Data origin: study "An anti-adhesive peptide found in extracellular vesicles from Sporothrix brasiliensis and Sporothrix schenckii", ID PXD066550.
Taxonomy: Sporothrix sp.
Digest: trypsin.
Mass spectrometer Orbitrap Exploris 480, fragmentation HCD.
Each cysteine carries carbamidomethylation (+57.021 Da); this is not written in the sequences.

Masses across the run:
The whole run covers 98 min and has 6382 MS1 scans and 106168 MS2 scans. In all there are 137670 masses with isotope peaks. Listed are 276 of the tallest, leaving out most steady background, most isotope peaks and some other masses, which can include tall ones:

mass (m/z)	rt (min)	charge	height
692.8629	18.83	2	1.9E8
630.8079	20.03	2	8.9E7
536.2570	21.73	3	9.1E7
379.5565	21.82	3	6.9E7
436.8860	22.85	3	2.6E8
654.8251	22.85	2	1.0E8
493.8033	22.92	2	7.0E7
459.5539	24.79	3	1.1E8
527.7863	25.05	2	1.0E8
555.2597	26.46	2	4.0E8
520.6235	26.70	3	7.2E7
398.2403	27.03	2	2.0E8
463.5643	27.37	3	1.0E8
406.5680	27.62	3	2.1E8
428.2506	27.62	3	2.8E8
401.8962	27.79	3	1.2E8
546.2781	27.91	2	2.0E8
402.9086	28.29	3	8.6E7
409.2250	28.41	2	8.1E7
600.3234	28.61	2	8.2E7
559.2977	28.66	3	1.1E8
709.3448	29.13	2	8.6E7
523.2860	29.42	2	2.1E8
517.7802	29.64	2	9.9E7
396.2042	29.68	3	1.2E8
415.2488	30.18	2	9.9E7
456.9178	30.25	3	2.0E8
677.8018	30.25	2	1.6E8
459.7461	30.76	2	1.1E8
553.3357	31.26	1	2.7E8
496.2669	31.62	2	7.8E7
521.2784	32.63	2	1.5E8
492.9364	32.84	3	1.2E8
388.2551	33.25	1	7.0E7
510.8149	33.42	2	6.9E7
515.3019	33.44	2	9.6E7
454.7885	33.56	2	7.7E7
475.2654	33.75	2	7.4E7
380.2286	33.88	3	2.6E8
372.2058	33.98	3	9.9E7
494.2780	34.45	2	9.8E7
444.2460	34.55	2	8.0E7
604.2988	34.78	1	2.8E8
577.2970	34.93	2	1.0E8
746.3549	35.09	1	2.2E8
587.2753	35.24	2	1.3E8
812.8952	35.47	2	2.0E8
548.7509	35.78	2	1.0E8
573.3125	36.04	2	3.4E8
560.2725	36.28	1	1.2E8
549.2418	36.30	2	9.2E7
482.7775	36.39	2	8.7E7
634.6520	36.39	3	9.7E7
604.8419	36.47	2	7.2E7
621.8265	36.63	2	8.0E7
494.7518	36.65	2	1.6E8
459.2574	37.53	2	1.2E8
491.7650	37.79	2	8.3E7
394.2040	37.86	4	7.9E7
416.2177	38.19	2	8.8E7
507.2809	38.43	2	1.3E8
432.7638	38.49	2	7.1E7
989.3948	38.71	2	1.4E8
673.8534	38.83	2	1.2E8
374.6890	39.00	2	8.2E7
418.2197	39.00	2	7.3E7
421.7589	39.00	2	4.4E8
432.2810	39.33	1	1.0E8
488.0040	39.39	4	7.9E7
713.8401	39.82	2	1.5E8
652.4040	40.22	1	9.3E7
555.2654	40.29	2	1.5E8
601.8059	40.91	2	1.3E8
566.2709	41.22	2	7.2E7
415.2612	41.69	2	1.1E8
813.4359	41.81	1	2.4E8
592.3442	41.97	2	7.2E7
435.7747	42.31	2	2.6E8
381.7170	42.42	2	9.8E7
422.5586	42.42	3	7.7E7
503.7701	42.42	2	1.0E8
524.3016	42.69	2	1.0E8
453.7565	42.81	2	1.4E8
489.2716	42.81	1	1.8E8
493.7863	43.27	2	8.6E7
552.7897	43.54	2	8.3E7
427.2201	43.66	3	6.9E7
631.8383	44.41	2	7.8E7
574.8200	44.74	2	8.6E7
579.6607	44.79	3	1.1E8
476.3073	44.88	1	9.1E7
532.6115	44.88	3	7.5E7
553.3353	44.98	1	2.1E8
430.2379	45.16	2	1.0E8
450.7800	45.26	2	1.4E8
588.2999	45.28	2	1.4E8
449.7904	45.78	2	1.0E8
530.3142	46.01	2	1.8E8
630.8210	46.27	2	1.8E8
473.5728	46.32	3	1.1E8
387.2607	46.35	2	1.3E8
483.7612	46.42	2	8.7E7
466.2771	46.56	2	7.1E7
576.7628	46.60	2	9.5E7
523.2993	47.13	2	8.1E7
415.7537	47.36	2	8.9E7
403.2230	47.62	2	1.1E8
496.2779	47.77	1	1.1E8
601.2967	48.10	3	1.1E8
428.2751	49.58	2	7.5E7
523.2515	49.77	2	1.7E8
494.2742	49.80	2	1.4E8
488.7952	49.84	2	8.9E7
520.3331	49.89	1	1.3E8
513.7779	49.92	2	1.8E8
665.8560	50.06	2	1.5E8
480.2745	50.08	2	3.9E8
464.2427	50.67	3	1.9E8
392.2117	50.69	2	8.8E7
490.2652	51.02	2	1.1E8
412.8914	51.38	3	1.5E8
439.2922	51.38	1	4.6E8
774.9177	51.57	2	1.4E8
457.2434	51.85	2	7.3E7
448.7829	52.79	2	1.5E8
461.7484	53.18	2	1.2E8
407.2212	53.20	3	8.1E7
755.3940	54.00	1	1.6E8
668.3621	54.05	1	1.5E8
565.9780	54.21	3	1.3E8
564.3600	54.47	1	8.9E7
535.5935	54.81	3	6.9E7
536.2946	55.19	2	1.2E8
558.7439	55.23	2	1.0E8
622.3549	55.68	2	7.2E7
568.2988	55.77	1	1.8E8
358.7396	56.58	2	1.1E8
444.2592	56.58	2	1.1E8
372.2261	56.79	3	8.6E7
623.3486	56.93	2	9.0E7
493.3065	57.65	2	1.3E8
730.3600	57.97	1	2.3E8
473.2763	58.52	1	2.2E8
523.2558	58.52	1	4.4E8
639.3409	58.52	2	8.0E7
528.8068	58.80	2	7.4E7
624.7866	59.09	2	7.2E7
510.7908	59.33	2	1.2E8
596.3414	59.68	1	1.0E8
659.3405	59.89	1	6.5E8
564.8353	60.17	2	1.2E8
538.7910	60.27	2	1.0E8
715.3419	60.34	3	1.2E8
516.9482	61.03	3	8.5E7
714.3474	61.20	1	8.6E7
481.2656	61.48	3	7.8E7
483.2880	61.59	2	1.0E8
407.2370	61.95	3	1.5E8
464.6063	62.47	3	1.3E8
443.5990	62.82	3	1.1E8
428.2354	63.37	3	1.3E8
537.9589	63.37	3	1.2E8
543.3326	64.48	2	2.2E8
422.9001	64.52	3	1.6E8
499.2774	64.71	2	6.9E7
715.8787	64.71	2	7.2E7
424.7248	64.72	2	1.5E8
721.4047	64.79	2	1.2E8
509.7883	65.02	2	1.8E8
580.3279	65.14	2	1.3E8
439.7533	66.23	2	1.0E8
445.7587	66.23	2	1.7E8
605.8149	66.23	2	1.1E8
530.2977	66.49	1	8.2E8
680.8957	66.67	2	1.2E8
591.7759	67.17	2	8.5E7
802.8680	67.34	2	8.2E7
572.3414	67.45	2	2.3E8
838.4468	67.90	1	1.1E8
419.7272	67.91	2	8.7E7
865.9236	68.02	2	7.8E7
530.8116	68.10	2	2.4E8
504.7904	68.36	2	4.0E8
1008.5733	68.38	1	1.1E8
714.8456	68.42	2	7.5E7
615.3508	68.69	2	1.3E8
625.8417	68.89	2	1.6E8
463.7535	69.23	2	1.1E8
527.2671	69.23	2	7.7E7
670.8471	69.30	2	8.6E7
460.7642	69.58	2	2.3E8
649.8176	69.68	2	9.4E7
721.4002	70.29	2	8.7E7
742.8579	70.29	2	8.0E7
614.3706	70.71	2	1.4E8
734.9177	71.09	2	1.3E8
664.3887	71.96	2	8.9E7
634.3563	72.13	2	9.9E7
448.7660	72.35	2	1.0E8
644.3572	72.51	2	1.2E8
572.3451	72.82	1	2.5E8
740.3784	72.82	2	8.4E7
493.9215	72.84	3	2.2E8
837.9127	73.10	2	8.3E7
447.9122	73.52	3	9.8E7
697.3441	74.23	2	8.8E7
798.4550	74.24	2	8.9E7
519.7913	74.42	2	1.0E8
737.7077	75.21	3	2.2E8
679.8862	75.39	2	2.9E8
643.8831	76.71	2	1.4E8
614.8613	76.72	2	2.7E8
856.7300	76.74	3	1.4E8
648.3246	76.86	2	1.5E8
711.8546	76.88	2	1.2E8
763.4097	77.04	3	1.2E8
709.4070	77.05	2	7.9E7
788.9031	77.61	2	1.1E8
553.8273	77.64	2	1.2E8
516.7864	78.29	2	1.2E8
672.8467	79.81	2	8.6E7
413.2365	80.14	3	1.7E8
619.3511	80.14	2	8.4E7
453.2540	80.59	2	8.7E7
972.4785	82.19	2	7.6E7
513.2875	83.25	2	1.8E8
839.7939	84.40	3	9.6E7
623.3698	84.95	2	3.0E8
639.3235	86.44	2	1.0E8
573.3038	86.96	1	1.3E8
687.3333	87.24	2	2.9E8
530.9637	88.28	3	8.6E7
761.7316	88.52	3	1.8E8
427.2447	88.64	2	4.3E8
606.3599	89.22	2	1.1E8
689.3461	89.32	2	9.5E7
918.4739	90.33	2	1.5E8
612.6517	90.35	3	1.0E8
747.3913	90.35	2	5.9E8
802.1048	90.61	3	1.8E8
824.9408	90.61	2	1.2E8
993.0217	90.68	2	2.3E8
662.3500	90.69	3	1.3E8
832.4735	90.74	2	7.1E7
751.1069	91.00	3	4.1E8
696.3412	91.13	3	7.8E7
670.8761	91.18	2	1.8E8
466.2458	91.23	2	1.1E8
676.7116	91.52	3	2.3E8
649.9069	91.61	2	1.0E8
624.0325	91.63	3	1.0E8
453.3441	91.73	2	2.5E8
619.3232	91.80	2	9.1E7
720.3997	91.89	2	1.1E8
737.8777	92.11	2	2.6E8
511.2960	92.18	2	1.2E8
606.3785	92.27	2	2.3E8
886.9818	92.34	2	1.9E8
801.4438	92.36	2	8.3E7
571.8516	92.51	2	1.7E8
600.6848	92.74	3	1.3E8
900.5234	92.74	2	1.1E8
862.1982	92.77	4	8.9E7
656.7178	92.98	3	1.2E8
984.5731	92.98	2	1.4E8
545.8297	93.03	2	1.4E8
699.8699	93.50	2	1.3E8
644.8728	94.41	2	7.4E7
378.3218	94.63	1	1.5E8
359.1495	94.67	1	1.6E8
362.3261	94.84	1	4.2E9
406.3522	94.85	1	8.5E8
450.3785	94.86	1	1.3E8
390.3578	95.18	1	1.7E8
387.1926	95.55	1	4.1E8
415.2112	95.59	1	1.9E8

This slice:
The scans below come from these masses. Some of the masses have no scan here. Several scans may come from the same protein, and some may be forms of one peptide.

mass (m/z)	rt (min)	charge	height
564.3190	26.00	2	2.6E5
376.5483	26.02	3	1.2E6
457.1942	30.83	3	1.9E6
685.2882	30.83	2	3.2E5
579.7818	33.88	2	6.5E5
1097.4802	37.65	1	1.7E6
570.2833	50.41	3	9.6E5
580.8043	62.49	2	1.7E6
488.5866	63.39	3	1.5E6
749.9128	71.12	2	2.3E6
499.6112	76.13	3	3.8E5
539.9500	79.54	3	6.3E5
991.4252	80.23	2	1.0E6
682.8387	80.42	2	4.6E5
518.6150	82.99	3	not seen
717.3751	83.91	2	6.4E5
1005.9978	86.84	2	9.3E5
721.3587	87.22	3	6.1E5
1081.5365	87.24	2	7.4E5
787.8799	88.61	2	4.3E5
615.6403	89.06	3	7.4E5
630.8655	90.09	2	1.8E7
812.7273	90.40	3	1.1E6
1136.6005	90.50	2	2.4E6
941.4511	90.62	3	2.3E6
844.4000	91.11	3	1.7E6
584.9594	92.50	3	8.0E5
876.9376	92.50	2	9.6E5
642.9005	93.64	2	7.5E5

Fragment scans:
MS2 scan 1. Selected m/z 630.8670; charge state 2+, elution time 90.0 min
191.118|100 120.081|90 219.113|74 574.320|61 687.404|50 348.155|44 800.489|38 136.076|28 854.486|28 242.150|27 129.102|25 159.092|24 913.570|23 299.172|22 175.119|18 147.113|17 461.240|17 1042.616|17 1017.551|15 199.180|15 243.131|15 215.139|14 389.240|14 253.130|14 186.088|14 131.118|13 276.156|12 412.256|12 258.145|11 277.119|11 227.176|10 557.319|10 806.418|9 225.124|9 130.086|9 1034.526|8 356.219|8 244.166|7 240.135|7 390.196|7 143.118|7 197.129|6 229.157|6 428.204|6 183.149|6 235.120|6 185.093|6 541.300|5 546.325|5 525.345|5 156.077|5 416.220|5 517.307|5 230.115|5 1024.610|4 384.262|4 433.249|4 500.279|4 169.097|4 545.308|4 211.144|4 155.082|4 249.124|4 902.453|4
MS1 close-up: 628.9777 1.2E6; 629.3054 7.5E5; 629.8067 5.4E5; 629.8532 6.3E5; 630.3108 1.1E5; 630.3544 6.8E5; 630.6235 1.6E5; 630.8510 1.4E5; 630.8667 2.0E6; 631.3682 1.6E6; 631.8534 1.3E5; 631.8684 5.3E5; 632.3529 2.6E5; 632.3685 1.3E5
Peaks accounted for:
147.113 y_1 +K
276.156 y_2 +E
389.240 y_3 +I
800.489 y_7
913.570 y_8 +L
1042.616 y_9 +E
219.113 b_2 +AF
348.155 b_3 +E
461.240 b_4 +L
574.320 b_5 +L
687.404 b_6 +I
129.102 y_1-H2O
130.086 y_1-NH3
258.145 y_2-H2O
1024.610 y_9-H2O
191.118 a_2
546.325 a_5
186.088 GQ internal
199.180 LL-CO internal
227.176 LL internal
242.150 QI internal
249.124 FE-CO internal
277.119 FE internal
299.172 IGQ internal
356.219 ELL internal
412.256 LIGQ internal
120.081 imm(F)
Peptide candidates:
- AFELLIGQIEK [0.99]
Protein: GTP-binding protein (RHB1, A0ABP0DCT8, Sporothrix epigloea)

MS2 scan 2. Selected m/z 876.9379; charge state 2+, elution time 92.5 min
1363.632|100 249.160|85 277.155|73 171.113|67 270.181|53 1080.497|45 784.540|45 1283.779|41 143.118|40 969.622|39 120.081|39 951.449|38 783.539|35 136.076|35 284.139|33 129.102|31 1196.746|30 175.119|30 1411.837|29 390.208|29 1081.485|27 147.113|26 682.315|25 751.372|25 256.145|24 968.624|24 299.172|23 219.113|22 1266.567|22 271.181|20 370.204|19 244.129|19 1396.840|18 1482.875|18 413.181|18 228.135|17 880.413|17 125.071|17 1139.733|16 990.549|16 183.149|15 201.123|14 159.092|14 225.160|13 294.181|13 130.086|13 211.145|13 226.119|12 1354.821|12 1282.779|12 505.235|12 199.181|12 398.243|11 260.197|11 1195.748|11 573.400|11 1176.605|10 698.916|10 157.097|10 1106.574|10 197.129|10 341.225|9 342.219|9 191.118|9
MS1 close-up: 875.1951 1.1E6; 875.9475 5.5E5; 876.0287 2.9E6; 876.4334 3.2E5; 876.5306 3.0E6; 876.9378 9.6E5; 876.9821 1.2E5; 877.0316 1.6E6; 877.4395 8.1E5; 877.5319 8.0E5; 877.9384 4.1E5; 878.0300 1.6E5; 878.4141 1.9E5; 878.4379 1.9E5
Peaks accounted for:
175.119 y_1 +R
390.208 y_3 +SQ
505.235 y_4 +D
751.372 y_6 +FV
880.413 y_7 +E
951.449 y_8 +A
1080.497 y_9 +E
1266.567 y_10 +W
682.315 y_11(2+) +P
277.155 b_2 +YI
249.160 a_2
413.181 PWE internal
120.081 imm(F)
136.076 imm(Y)
159.092 imm(W)
Peptide candidates:
- YIIPWEAEFVDSQR [0.99]
Protein: Pre-mRNA-splicing factor 8 (PRP8, A0ABP0DK81, Sporothrix epigloea)

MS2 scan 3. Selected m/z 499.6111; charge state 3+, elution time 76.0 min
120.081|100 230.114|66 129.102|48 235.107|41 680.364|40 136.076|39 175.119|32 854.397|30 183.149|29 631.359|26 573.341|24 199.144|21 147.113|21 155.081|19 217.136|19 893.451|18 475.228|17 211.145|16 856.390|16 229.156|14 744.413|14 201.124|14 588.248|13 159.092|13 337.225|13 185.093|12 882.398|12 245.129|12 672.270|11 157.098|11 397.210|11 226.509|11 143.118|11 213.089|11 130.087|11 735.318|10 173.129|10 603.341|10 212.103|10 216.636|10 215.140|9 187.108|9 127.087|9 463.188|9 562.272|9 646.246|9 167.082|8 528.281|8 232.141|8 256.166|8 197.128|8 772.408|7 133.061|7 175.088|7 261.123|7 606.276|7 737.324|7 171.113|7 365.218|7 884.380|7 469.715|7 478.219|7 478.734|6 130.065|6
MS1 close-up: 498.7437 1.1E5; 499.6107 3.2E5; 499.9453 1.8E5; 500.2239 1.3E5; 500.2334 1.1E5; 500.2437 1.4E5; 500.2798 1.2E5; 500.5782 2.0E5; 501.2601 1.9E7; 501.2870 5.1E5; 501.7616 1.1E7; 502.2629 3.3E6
Peaks accounted for:
147.113 y_1 +K
397.210 y_3 +SY
680.364 y_6 +PSV
573.341 b_5
129.102 y_1-H2O
130.087 y_1-NH3
528.281 PFPSV internal
120.081 imm(F)
136.076 imm(Y)
Peptide candidates:
- KFSPIPFPSVSYK [0.60]
Protein: Pre-mRNA-splicing factor 8 (PRP8, A0ABP0DK81, Sporothrix epigloea), if the peptide is right

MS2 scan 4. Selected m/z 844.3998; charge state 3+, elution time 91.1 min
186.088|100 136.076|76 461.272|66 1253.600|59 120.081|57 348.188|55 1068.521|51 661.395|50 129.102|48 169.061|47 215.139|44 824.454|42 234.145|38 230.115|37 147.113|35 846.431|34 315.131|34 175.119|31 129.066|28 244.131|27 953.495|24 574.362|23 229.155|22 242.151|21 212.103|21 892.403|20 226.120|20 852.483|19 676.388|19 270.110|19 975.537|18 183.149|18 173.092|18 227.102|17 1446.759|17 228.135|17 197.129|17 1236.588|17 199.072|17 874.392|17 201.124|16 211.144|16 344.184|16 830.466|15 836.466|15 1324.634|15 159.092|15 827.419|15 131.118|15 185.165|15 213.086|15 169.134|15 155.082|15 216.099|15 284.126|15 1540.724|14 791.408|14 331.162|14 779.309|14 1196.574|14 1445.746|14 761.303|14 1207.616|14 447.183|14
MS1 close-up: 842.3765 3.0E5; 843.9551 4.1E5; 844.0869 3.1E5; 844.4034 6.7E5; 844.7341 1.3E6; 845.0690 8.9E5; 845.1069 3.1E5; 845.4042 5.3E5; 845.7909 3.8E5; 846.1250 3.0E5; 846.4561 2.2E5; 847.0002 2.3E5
Peaks accounted for:
147.113 y_1 +K
234.145 y_2 +S
348.188 y_3 +N
461.272 y_4 +L
574.362 y_5 +I
661.395 y_6 +S
824.454 y_7 +Y
953.495 y_8 +E
1068.521 y_9 +D
1196.574 y_10 +Q
1253.600 y_11 +G
1324.634 y_12 +A
1540.724 y_14 +DT
186.088 b_2 +GQ
315.131 b_3 +E
892.403 b_8
129.102 y_1-H2O
331.162 y_3-NH3
1236.588 y_11-NH3
169.061 b_2-NH3
761.303 b_7-H2O
874.392 b_8-H2O
129.066 AG internal
155.082 AT-H2O internal
173.092 AT internal
201.124 SI internal
212.103 TAG-H2O internal
228.135 LN internal
230.115 TAG internal
344.184 TEI internal
136.076 imm(Y)
Peptide candidates:
- GQEYATEIVDTAGQDEYSILNSK [0.99]
Protein: GTP-binding protein (RHB1, A0ABP0DCT8, Sporothrix epigloea)

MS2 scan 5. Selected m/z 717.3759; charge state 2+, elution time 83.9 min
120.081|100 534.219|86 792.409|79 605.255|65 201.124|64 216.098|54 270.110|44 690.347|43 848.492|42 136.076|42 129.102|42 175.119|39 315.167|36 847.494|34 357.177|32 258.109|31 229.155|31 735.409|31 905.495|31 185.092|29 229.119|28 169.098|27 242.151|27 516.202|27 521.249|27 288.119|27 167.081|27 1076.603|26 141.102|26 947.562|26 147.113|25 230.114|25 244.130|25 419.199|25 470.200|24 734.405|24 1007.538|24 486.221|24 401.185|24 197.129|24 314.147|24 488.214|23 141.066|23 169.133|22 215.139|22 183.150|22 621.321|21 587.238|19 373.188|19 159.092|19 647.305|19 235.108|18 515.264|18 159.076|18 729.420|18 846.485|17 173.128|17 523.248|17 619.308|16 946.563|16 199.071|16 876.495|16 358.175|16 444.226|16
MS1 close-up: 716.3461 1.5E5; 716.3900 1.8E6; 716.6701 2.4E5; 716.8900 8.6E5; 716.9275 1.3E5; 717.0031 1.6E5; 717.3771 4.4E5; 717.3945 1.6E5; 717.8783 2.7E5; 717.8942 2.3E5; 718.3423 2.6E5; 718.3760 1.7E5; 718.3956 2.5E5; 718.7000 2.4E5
Peaks accounted for:
147.113 y_1 +K
792.409 y_7
905.495 y_8 +L
159.076 b_2 +AS
288.119 b_3 +E
129.102 y_1-H2O
141.066 b_2-H2O
270.110 b_3-H2O
120.081 imm(F)
Peptide candidates:
- ASELQLPFQAAMK [0.90]
Protein: Pre-mRNA-splicing factor 8 (PRP8, A0ABP0DK81, Sporothrix epigloea)
Likely also present: DIQEVILVGGMTR, charge 2, m/z 715.89; its peaks: y_1 175.119, b_2 229.119, b_3 357.177, b_4 486.221, y_5 521.249, y_8 846.485

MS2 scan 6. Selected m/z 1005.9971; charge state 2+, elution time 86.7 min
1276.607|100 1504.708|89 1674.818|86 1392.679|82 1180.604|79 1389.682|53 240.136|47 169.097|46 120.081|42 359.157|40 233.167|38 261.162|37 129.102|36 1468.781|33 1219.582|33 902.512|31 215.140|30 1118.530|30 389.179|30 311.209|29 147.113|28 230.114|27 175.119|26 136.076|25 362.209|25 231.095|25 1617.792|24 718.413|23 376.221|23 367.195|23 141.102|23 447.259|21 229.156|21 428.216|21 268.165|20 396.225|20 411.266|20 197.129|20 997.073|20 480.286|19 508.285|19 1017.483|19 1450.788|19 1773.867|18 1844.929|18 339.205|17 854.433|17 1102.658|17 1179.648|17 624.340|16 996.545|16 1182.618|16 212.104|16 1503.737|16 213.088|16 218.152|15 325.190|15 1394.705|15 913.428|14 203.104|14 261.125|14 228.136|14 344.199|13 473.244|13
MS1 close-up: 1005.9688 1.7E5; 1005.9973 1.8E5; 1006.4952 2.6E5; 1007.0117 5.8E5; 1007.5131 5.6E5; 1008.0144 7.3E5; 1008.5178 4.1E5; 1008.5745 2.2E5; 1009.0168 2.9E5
Peaks accounted for:
147.113 y_1 +K
367.195 y_3 +GY
480.286 y_4 +I
1180.604 y_10
1392.679 y_12 +PD
261.162 b_2 +FL
362.209 b_3 +T
129.102 y_1-H2O
1503.737 y_13-NH3
344.199 b_3-H2O
473.244 b_4-H2O
233.167 a_2
359.157 TEQ internal
120.081 imm(F)
136.076 imm(Y)
Peptide candidates:
- FLTEQPDPNFENVIGYK [0.90]
Protein: Pre-mRNA-splicing factor 8 (PRP8, A0ABP0DK81, Sporothrix epigloea)

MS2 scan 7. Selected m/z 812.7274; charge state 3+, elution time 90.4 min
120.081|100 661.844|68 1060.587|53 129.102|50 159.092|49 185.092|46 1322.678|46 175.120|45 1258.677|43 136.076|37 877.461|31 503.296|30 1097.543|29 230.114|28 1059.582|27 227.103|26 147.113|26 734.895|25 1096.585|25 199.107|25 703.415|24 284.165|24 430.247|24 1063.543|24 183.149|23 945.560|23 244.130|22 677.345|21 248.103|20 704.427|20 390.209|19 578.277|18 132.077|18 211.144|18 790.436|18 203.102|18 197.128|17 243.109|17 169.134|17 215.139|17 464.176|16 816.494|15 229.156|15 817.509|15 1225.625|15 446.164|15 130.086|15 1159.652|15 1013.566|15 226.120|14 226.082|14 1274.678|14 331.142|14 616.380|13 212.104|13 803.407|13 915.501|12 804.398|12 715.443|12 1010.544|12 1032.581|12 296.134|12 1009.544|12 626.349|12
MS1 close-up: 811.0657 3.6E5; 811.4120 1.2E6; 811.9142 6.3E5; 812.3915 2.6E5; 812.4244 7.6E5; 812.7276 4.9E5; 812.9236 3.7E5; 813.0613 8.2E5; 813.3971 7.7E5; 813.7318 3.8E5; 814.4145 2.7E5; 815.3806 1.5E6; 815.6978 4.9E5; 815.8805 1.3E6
Peaks accounted for:
147.113 y_1 +K
578.277 y_5
677.345 y_6 +V
790.436 y_7 +L
877.461 y_8 +S
1063.543 y_9 +W
1097.543 y_19(2+)
243.109 b_2 +NQ
129.102 y_1-H2O
130.086 y_1-NH3
226.082 b_2-NH3
626.349 PVKDSV internal
120.081 imm(F)
159.092 imm(W)
Peptide candidates:
- NQNDEFPVKDSVWSLVDNTTK [0.90]
Protein: Pre-mRNA-splicing factor 8 (PRP8, A0ABP0DK81, Sporothrix epigloea)

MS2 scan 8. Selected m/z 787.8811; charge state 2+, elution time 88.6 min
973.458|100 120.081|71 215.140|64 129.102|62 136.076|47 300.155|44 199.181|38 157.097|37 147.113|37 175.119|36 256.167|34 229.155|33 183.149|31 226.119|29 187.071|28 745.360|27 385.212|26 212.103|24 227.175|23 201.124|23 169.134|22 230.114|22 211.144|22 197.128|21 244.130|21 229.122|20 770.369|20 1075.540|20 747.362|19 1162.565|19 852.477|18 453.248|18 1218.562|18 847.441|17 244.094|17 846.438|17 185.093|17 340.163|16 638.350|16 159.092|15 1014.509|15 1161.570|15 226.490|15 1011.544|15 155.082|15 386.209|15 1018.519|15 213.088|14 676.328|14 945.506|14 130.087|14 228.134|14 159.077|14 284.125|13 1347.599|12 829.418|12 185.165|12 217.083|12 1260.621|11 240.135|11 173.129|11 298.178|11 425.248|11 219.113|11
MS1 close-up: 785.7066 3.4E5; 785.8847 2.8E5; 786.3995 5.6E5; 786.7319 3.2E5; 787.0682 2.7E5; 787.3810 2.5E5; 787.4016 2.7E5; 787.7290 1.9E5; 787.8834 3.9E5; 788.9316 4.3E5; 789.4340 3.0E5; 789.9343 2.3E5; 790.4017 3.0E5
Peaks accounted for:
175.119 y_1 +R
745.360 y_6
973.458 y_8 +PM
1218.562 y_10 +NM
1347.599 y_11 +E
227.175 b_2 +LL
199.181 a_2
159.092 imm(W)
Peptide candidates:
- LLENMPMPWESAR as its M+1 isotope [0.50]
Protein: Pre-mRNA-splicing factor 8 (PRP8, A0ABP0DK81, Sporothrix epigloea), if the peptide is right

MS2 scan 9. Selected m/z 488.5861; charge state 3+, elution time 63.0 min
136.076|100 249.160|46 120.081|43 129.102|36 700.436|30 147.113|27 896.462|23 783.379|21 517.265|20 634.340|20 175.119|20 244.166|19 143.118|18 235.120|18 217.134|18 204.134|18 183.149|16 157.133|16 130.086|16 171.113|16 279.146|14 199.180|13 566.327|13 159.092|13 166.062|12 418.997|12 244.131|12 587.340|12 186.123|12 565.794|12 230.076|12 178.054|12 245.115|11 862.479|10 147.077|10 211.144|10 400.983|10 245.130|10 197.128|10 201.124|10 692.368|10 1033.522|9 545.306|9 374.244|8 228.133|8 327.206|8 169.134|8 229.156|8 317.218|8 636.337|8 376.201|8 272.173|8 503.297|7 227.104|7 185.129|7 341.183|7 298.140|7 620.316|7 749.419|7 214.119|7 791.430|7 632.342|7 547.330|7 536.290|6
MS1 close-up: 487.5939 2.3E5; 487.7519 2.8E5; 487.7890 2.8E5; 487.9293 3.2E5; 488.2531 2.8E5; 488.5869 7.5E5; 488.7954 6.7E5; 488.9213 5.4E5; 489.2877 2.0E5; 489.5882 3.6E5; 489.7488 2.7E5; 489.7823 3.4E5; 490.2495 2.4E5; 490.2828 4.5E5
Peaks accounted for:
175.119 y_1 +R
272.173 y_2 +P
620.316 y_5 +NSF
783.379 y_6 +Y
896.462 y_7 +L
1033.522 y_8 +H
517.265 y_8(2+)
565.794 y_9(2+) +P
171.113 b_2 +VA
245.130 y_4-NH3(2+)
143.118 a_2
120.081 imm(F)
136.076 imm(Y)
Peptide candidates:
- VAYPHLYNSFPR [0.99]
Protein: Pre-mRNA-splicing factor 8 (PRP8, A0ABP0DK81, Sporothrix epigloea)

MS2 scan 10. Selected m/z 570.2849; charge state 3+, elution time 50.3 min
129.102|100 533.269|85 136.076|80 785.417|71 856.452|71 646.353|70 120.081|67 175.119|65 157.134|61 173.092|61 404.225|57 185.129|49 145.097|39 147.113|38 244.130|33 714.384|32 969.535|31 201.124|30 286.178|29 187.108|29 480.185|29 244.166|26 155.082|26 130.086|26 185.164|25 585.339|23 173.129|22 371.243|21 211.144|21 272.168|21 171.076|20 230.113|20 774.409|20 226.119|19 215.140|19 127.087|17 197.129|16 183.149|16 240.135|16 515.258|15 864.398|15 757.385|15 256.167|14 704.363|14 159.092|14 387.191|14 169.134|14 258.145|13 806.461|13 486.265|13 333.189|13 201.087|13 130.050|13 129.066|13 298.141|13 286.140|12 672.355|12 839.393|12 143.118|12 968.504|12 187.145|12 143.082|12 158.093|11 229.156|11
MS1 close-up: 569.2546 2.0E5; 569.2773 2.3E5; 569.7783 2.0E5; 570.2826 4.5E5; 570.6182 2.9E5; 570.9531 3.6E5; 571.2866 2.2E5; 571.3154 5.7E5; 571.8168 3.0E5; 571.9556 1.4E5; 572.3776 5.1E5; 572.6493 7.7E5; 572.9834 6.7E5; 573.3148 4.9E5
Peaks accounted for:
175.119 y_1 +R
333.189 y_3 +SA
404.225 y_4 +A
533.269 y_5 +E
646.353 y_6 +I
774.409 y_7 +Q
185.129 b_2 +LA
704.363 b_6
864.398 b_7 +C
158.093 y_1-NH3
515.258 y_5-H2O
757.385 y_7-NH3
157.134 a_2
286.178 a_3
230.113 ASA internal
120.081 imm(F)
Peptide candidates:
- LAEKFDCAQIEASAR [0.99]
Protein: GTP-binding protein (RHB1, A0ABP0DCT8, Sporothrix epigloea)

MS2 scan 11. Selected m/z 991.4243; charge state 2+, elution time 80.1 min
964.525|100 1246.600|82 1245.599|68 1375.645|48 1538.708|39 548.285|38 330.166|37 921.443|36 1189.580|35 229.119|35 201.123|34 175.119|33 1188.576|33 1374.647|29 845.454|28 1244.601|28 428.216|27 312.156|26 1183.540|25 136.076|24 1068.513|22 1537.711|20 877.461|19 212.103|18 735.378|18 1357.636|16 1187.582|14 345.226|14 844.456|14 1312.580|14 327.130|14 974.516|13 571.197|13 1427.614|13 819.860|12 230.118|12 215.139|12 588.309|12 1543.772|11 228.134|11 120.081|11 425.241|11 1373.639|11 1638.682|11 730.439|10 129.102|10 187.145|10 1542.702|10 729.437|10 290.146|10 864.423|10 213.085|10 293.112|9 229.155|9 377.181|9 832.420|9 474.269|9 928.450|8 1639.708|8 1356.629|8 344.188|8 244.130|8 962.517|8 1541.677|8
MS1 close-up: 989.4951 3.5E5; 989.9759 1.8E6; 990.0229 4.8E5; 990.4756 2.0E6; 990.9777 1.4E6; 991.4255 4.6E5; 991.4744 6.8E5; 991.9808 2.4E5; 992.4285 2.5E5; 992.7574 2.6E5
Peaks accounted for:
175.119 y_1 +R
290.146 y_2 +D
474.269 y_4 +AI
588.309 y_5 +N
735.378 y_6 +F
864.423 y_7 +E
921.443 y_8 +G
1068.513 y_9 +F
1183.540 y_10 +D
1312.580 y_11 +E
1427.614 y_12 +D
819.860 y_14(2+) +PN
229.119 b_2 +DI
201.123 a_2
327.130 DPN internal
571.197 PNDED internal
120.081 imm(F)
Peptide candidates:
- DIDPNDEDFGEFNAIDR [0.99]
Protein: Pre-mRNA-splicing factor 8 (PRP8, A0ABP0DK81, Sporothrix epigloea)

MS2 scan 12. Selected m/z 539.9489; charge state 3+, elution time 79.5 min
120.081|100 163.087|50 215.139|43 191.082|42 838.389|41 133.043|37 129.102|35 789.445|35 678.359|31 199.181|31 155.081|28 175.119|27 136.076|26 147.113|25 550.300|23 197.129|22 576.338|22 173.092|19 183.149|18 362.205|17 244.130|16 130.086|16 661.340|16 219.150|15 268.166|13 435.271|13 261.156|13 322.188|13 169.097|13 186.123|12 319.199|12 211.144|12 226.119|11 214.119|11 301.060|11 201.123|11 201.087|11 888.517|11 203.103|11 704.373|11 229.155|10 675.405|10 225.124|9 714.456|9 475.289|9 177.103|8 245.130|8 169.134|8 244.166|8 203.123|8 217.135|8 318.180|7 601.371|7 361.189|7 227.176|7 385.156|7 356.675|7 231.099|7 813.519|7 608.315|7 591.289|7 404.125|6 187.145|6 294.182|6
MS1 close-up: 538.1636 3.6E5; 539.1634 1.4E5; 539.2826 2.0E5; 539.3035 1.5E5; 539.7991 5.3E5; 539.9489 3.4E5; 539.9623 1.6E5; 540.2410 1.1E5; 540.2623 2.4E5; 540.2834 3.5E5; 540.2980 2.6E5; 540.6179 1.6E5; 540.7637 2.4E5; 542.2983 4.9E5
Peaks accounted for: none
Peptide candidates: no confident match

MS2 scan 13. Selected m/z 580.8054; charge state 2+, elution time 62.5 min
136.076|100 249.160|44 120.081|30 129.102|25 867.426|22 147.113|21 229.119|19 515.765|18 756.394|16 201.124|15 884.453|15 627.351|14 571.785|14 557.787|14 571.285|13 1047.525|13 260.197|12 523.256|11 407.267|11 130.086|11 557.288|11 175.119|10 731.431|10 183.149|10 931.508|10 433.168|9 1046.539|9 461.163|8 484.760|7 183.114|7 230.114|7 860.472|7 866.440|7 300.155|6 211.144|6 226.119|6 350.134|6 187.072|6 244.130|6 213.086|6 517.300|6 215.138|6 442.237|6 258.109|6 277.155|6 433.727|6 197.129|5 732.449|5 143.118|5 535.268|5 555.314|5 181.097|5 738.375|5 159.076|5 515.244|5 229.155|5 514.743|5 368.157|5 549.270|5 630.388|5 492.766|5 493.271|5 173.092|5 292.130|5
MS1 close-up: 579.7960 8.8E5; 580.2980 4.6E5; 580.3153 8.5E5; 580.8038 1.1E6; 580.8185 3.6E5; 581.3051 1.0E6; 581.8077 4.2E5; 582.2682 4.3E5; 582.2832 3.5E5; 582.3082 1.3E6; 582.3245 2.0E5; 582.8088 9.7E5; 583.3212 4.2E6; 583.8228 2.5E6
Peaks accounted for:
147.113 y_1 +K
260.197 y_2 +L
407.267 y_3 +F
627.351 y_5 +GY
756.394 y_6 +E
884.453 y_7 +Q
1047.525 y_8 +Y
277.155 b_2 +LY
129.102 y_1-H2O
130.086 y_1-NH3
866.440 y_7-H2O
867.426 y_7-NH3
433.727 y_7-H2O(2+)
249.160 a_2
159.076 EG-CO internal
187.072 EG internal
230.114 QE-CO internal
258.109 QE internal
292.130 YQ internal
350.134 EGY internal
120.081 imm(F)
136.076 imm(Y)
Peptide candidates:
- LYQEGYFLK [0.99]
Protein: PH domain-containing protein (SEUCBS140593_006613, A0ABP0C8K7, Sporothrix eucalyptigena)

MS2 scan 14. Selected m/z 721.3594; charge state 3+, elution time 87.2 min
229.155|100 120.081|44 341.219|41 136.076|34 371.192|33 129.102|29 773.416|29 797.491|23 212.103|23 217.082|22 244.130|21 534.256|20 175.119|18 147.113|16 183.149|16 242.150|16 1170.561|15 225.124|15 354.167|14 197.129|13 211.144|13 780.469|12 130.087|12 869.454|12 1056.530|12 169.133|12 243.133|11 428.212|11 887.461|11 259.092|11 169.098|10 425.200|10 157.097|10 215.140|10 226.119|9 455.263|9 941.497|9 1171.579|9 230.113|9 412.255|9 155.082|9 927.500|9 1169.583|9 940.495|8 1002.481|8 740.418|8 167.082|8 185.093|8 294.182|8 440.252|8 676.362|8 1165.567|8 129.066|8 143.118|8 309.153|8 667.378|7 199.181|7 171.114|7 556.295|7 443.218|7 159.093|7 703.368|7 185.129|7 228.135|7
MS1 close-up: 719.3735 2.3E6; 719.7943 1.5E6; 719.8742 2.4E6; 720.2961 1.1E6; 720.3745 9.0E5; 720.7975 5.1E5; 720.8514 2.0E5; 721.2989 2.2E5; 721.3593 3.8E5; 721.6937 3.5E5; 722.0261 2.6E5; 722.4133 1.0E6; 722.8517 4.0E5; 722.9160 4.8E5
Peaks accounted for:
175.119 y_1 +R
676.362 y_6
773.416 y_7 +P
887.461 y_8 +N
1002.481 y_9 +D
1165.567 y_10 +Y
259.092 b_2 +EE
443.218 b_4 +LA
556.295 b_5 +L
869.454 y_8-H2O
354.167 b_3-H2O
425.200 b_4-H2O
136.076 imm(Y)
Peptide candidates:
- EELALIEQAYDNPGTTLER [0.99]
Protein: Pre-mRNA-splicing factor 8 (PRP8, A0ABP0DK81, Sporothrix epigloea)

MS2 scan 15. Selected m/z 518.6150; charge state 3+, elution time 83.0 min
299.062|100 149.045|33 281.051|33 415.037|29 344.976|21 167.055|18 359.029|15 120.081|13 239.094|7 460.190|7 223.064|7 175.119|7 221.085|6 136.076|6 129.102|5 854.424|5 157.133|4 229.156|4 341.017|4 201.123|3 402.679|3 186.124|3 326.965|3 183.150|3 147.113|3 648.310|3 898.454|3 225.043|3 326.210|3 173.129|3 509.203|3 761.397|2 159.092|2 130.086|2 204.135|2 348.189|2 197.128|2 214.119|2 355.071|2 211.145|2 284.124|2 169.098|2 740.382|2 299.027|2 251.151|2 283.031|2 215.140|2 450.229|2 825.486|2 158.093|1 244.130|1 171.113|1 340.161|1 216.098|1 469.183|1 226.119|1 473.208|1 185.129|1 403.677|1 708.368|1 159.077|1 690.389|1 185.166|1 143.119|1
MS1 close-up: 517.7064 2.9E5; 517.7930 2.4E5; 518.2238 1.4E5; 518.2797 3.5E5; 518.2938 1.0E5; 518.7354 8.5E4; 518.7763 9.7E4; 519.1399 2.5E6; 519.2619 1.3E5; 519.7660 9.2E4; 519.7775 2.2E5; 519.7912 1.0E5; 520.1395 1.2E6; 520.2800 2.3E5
Peaks accounted for:
175.119 y_1 +R
648.310 y_5
761.397 y_6 +L
898.454 y_7 +H
214.119 b_2 +VN
158.093 y_1-NH3
186.124 a_2
159.092 imm(W)
Peptide candidates:
- VNTVLQHLSEAWR as its M+1 isotope [0.70]
Protein: Pre-mRNA-splicing factor 8 (PRP8, A0ABP0DK81, Sporothrix epigloea), if the peptide is right

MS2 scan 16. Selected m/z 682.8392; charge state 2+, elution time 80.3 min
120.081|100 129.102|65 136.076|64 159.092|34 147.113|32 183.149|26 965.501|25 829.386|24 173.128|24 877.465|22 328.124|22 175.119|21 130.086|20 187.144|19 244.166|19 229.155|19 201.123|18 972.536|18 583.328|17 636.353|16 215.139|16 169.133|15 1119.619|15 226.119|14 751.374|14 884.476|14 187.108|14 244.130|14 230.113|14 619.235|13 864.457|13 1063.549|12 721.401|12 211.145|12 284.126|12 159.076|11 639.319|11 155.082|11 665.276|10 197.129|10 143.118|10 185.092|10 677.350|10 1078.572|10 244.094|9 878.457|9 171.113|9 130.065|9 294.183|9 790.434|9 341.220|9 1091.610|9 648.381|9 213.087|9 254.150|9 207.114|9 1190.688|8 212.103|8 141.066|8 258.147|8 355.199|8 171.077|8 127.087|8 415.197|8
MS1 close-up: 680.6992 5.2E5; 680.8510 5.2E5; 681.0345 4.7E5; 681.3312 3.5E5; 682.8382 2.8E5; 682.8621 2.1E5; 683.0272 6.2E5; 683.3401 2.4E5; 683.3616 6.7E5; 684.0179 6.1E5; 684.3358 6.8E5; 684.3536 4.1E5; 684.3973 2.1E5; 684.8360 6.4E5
Against scan 7, this peptide measures about 1071.50 Da lighter. The peaks in common include scan 7's y_1, y_6, y_7, y_8 and y_9.
Peaks accounted for:
147.113 y_1 +K
677.350 y_6
790.434 y_7 +L
877.465 y_8 +S
1063.549 y_9 +W
129.102 y_1-H2O
130.086 y_1-NH3
284.126 b_3-H2O
159.092 imm(W)
Peptide candidates:
- DSVWSLVDNTTK [0.90]
Protein: Pre-mRNA-splicing factor 8 (PRP8, A0ABP0DK81, Sporothrix epigloea)

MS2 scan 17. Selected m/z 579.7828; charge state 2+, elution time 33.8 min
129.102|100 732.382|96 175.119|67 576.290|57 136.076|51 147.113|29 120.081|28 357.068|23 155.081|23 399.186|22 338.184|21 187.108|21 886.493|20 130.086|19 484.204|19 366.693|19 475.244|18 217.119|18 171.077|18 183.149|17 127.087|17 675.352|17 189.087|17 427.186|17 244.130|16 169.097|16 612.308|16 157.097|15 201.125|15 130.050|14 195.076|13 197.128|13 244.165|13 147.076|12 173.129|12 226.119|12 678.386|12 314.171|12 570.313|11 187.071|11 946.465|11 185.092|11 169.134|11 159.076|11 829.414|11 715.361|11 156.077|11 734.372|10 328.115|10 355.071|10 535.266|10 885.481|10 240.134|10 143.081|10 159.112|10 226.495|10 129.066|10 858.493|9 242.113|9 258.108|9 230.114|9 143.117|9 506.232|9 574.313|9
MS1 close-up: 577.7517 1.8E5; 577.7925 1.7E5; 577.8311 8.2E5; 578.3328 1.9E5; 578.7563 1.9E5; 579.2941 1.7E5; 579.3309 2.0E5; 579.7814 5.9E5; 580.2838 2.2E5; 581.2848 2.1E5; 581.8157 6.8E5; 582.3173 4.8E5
Peaks accounted for:
175.119 y_1 +R
338.184 y_2 +Y
475.244 y_3 +H
576.290 y_4 +T
675.352 y_5 +V
732.382 y_6 +G
366.693 y_6(2+)
946.465 y_8 +DV
328.115 b_3 +(pyro)-QTD
427.186 b_4 +V
484.204 b_5 +G
715.361 y_6-NH3
195.076 b_2-H2O
185.092 a_2
399.186 a_4
136.076 imm(Y)
Peptide candidates:
- (pyro)-QTDVGVTHYR [0.99]
Protein: Pre-mRNA-splicing factor 8 (PRP8, A0ABP0DK81, Sporothrix epigloea)

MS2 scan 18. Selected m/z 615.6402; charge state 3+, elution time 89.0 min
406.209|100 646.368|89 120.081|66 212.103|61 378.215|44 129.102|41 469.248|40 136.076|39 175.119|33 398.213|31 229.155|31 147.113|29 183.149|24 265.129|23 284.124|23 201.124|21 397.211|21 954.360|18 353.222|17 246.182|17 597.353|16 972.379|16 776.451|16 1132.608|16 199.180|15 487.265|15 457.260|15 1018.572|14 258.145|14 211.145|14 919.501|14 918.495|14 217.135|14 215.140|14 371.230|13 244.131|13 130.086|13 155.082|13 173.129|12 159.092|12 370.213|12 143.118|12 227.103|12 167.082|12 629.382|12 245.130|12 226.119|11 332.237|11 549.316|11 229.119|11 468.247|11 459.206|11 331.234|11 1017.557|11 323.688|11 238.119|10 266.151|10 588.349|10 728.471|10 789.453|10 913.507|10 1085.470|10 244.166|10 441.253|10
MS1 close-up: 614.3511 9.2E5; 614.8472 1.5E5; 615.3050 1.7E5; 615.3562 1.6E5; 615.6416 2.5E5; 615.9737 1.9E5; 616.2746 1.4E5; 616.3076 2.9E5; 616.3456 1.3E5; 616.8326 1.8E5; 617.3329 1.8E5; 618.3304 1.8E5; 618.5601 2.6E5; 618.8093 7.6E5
Peaks accounted for:
175.119 y_1 +R
549.316 y_4 +NIF
646.368 y_5 +P
323.688 y_5(2+)
972.379 b_9
1085.470 b_10 +L
954.360 b_9-H2O
120.081 imm(F)
Peptide candidates:
- AGMTHDEETLIPNIFR as its M+1 isotope [0.75]
Protein: Pre-mRNA-splicing factor 8 (PRP8, A0ABP0DK81, Sporothrix epigloea), if the peptide is right

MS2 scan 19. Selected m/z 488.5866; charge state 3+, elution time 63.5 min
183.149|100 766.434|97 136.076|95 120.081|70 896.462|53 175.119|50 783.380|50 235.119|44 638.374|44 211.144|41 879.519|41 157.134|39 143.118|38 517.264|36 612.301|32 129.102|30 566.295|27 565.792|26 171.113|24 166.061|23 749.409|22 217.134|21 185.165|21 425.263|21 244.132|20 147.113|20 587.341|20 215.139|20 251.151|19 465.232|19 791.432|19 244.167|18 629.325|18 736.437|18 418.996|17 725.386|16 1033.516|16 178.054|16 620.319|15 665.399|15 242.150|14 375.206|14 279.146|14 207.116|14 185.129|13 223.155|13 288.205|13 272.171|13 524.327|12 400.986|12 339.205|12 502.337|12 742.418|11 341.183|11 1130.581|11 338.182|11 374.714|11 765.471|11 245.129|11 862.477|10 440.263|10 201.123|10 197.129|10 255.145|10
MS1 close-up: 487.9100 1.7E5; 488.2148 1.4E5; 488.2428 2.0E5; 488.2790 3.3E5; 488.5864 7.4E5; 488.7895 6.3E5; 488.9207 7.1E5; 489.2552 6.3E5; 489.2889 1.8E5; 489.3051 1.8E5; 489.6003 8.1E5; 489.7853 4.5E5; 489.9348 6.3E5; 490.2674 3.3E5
The same precursor as scan 9. Recurring here: scan 9's y_1, y_2, y_5, y_6, y_7, y_8, y_8(2+) and y_9(2+).
Peaks accounted for:
175.119 y_1 +R
272.171 y_2 +P
620.319 y_5 +NSF
783.380 y_6 +Y
896.462 y_7 +L
1033.516 y_8 +H
517.264 y_8(2+)
1130.581 y_9 +P
565.792 y_9(2+)
171.113 b_2 +VA
255.145 y_2-NH3
245.129 y_4-NH3(2+)
143.118 a_2
120.081 imm(F)
136.076 imm(Y)
566.295 y_9(2+)+i
Peptide candidates:
- VAYPHLYNSFPR [0.99]
Protein: Pre-mRNA-splicing factor 8 (PRP8, A0ABP0DK81, Sporothrix epigloea)

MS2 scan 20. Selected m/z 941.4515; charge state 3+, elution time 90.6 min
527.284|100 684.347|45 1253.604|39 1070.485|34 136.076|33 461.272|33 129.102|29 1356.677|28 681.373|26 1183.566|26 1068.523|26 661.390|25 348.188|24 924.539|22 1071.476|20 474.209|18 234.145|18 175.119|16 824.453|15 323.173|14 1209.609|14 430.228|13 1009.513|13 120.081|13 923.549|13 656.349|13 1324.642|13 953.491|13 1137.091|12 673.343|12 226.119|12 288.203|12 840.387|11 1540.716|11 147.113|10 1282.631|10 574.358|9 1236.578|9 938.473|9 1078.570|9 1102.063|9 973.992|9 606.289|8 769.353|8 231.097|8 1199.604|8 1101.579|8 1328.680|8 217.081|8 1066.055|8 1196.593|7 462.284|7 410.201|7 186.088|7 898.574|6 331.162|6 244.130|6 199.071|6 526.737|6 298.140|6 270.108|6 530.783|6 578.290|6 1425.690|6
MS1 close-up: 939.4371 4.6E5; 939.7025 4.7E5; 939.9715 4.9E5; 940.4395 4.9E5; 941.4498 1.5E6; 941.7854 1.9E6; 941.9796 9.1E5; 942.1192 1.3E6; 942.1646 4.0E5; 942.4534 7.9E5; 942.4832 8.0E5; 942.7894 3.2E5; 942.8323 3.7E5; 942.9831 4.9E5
Relative to scan 4, this peptide measures about 291.16 Da heavier. Recurring here: that scan's y_6, y_7, y_8, y_9, y_10, y_11, y_12 and y_14. Moved by the same mass: scan 4's b_3 to 606.289 (b_5 here), b_8 to 1183.566 (b_10 here).
Peaks accounted for:
147.113 y_1 +K
234.145 y_2 +S
348.188 y_3 +N
461.272 y_4 +L
574.358 y_5 +I
661.390 y_6 +S
824.453 y_7 +Y
953.491 y_8 +E
1068.523 y_9 +D
1196.593 y_10 +Q
1253.604 y_11 +G
1324.642 y_12 +A
1425.690 y_13 +T
1540.716 y_14 +D
606.289 b_5
769.353 b_6 +Y
840.387 b_7 +A
1070.485 b_9 +TE
1183.566 b_10 +I
1282.631 b_11 +V
129.102 y_1-H2O
331.162 y_3-NH3
1236.578 y_11-NH3
526.737 b_9-H2O(2+)
578.290 a_5
186.088 GQ internal
199.071 DT-H2O internal
217.081 DT internal
231.097 TE internal
136.076 imm(Y)
Peptide candidates:
- YKGQEYATEIVDTAGQDEYSILNSK [0.99]
Protein: GTP-binding protein (RHB1, A0ABP0DCT8, Sporothrix epigloea)

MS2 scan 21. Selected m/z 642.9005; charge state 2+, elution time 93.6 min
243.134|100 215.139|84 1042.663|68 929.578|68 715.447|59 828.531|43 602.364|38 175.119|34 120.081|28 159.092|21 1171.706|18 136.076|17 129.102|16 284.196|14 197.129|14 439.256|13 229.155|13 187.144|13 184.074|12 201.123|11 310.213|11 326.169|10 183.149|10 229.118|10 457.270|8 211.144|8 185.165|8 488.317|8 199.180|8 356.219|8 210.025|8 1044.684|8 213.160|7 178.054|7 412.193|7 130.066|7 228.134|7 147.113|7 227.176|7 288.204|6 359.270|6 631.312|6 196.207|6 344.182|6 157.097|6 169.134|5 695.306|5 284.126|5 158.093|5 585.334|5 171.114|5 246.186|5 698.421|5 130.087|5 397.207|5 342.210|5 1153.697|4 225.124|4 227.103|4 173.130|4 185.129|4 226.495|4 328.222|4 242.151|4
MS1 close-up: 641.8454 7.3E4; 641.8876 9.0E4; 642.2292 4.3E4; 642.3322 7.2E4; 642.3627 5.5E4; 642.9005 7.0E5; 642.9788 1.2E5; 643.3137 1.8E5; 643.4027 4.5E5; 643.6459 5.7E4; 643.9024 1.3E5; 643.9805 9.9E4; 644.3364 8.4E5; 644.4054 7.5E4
Peaks accounted for:
175.119 y_1 +R
288.204 y_2 +L
488.317 y_4 +SL
602.364 y_5 +N
715.447 y_6 +L
828.531 y_7 +L
929.578 y_8 +T
1042.663 y_9 +L
1171.706 y_10 +E
243.134 b_2 +IE
356.219 b_3 +L
457.270 b_4 +T
158.093 y_1-NH3
585.334 y_5-NH3
698.421 y_6-NH3
1153.697 y_10-H2O
225.124 b_2-H2O
439.256 b_4-H2O
215.139 a_2
328.222 a_3
173.130 SL-CO internal
199.180 LL-CO internal
201.123 SL internal
227.176 LL internal
228.134 LN internal
326.169 ELT-H2O internal
344.182 ELT internal
Peptide candidates:
- IELTLLNSLLR [0.99]
Protein: Pre-mRNA-splicing factor 8 (PRP8, A0ABP0DK81, Sporothrix epigloea)

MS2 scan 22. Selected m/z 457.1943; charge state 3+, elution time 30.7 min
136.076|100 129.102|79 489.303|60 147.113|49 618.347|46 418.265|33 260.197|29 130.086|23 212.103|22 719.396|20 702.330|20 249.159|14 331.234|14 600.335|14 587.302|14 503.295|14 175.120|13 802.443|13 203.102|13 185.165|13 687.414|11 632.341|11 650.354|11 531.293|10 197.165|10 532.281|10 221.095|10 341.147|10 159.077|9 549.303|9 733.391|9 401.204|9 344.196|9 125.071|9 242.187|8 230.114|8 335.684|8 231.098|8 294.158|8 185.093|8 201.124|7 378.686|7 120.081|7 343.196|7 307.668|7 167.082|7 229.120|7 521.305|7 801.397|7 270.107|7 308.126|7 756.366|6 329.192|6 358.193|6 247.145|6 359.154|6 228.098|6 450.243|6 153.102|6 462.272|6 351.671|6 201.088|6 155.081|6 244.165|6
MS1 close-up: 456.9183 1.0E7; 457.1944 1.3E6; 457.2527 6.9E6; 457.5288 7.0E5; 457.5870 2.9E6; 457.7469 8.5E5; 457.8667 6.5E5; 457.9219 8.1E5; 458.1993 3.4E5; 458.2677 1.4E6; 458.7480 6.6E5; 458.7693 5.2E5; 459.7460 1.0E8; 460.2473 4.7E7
Peaks accounted for:
175.120 y_1 +R
532.281 y_4 +DIE
756.366 y_6 +SH
378.686 y_6(2+)
221.095 b_2 +YG
308.126 a_3
136.076 imm(Y)
Peptide candidates:
- YGDYDSHDIER [0.90]
Protein: Pre-mRNA-splicing factor 8 (PRP8, A0ABP0DK81, Sporothrix epigloea)

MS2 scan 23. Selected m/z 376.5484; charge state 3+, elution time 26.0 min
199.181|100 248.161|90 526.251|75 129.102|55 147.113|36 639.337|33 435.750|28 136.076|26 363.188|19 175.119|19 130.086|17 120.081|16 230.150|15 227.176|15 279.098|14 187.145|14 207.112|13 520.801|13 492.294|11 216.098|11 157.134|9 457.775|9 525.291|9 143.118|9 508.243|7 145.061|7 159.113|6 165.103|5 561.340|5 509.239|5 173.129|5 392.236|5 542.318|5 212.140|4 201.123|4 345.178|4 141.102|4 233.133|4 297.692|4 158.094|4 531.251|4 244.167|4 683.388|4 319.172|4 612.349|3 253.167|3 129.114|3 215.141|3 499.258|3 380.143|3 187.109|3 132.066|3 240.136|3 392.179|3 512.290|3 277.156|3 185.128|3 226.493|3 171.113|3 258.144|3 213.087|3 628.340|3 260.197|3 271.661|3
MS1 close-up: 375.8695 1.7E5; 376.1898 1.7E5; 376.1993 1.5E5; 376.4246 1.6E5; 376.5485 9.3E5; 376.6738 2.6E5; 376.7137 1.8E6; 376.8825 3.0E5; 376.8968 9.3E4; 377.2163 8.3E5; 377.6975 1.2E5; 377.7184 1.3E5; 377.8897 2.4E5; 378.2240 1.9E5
Peaks accounted for:
175.119 y_1 +R
542.318 y_4 +PNR
271.661 y_4(2+)
392.236 y_6(2+) +QI
435.750 y_7(2+) +S
492.294 y_8(2+) +L
520.801 y_9(2+) +G
145.061 b_2 +SG
258.144 b_3 +L
345.178 b_4 +S
158.094 y_1-NH3
525.291 y_4-NH3
512.290 y_9-NH3(2+)
240.136 b_3-H2O
230.150 a_3
129.114 imm(R)
Peptide candidates:
- SGLSQIPNRR [0.99]
Protein: Pre-mRNA-splicing factor 8 (PRP8, A0ABP0DK81, Sporothrix epigloea)

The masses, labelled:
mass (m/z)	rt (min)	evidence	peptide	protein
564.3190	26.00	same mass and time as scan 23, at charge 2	SGLSQIPNRR	PRP8
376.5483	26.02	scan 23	SGLSQIPNRR	PRP8
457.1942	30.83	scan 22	YGDYDSHDIER	PRP8
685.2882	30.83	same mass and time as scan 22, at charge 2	YGDYDSHDIER	PRP8
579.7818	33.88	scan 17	(pyro)-QTDVGVTHYR	PRP8
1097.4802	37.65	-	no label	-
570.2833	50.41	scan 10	LAEKFDCAQIEASAR	RHB1
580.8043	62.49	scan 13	LYQEGYFLK	PH domain-containing protein (A0ABP0C8K7)
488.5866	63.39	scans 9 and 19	VAYPHLYNSFPR	PRP8
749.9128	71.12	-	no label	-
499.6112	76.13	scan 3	KFSPIPFPSVSYK (uncertain)	PRP8, if the peptide is right
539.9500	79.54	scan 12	no label	-
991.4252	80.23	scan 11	DIDPNDEDFGEFNAIDR	PRP8
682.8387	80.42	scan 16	DSVWSLVDNTTK	PRP8
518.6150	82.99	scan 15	VNTVLQHLSEAWR as its M+1 isotope (uncertain)	PRP8, if the peptide is right
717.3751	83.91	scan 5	ASELQLPFQAAMK	PRP8
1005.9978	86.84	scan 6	FLTEQPDPNFENVIGYK	PRP8
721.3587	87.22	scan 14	EELALIEQAYDNPGTTLER	PRP8
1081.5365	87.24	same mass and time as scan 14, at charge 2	EELALIEQAYDNPGTTLER	PRP8
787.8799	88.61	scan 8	LLENMPMPWESAR as its M+1 isotope (uncertain)	PRP8, if the peptide is right
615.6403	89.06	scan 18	AGMTHDEETLIPNIFR as its M+1 isotope (uncertain)	PRP8, if the peptide is right
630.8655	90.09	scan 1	AFELLIGQIEK	RHB1
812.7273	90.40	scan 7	NQNDEFPVKDSVWSLVDNTTK	PRP8
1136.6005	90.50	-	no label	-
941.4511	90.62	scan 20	YKGQEYATEIVDTAGQDEYSILNSK	RHB1
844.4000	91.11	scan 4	GQEYATEIVDTAGQDEYSILNSK	RHB1
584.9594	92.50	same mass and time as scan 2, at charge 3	YIIPWEAEFVDSQR	PRP8
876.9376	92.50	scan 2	YIIPWEAEFVDSQR	PRP8
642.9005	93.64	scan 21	IELTLLNSLLR	PRP8

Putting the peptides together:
- Scans 1, 4, 10 and 20: 4 peptides of GTP-binding protein (RHB1, A0ABP0DCT8, Sporothrix epigloea). These scans cover residues 50-74, 139-153 and 161-171 of its 187 residues.
- Scans 2, 5, 6, 7, 9, 11, 14, 16, 17, 19, 21, 22 and 23: 12 peptides of Pre-mRNA-splicing factor 8 (PRP8, A0ABP0DK81, Sporothrix epigloea). These scans cover residues 310-326, 339-350, 902-920, 1028-1038, 1153-1169, 1242-1262, 1385-1394, 1411-1424, 1716-1725, 1860-1870 and 2078-2090 of its 2531 residues. Scans 3, 8, 15 and 18 may belong here too.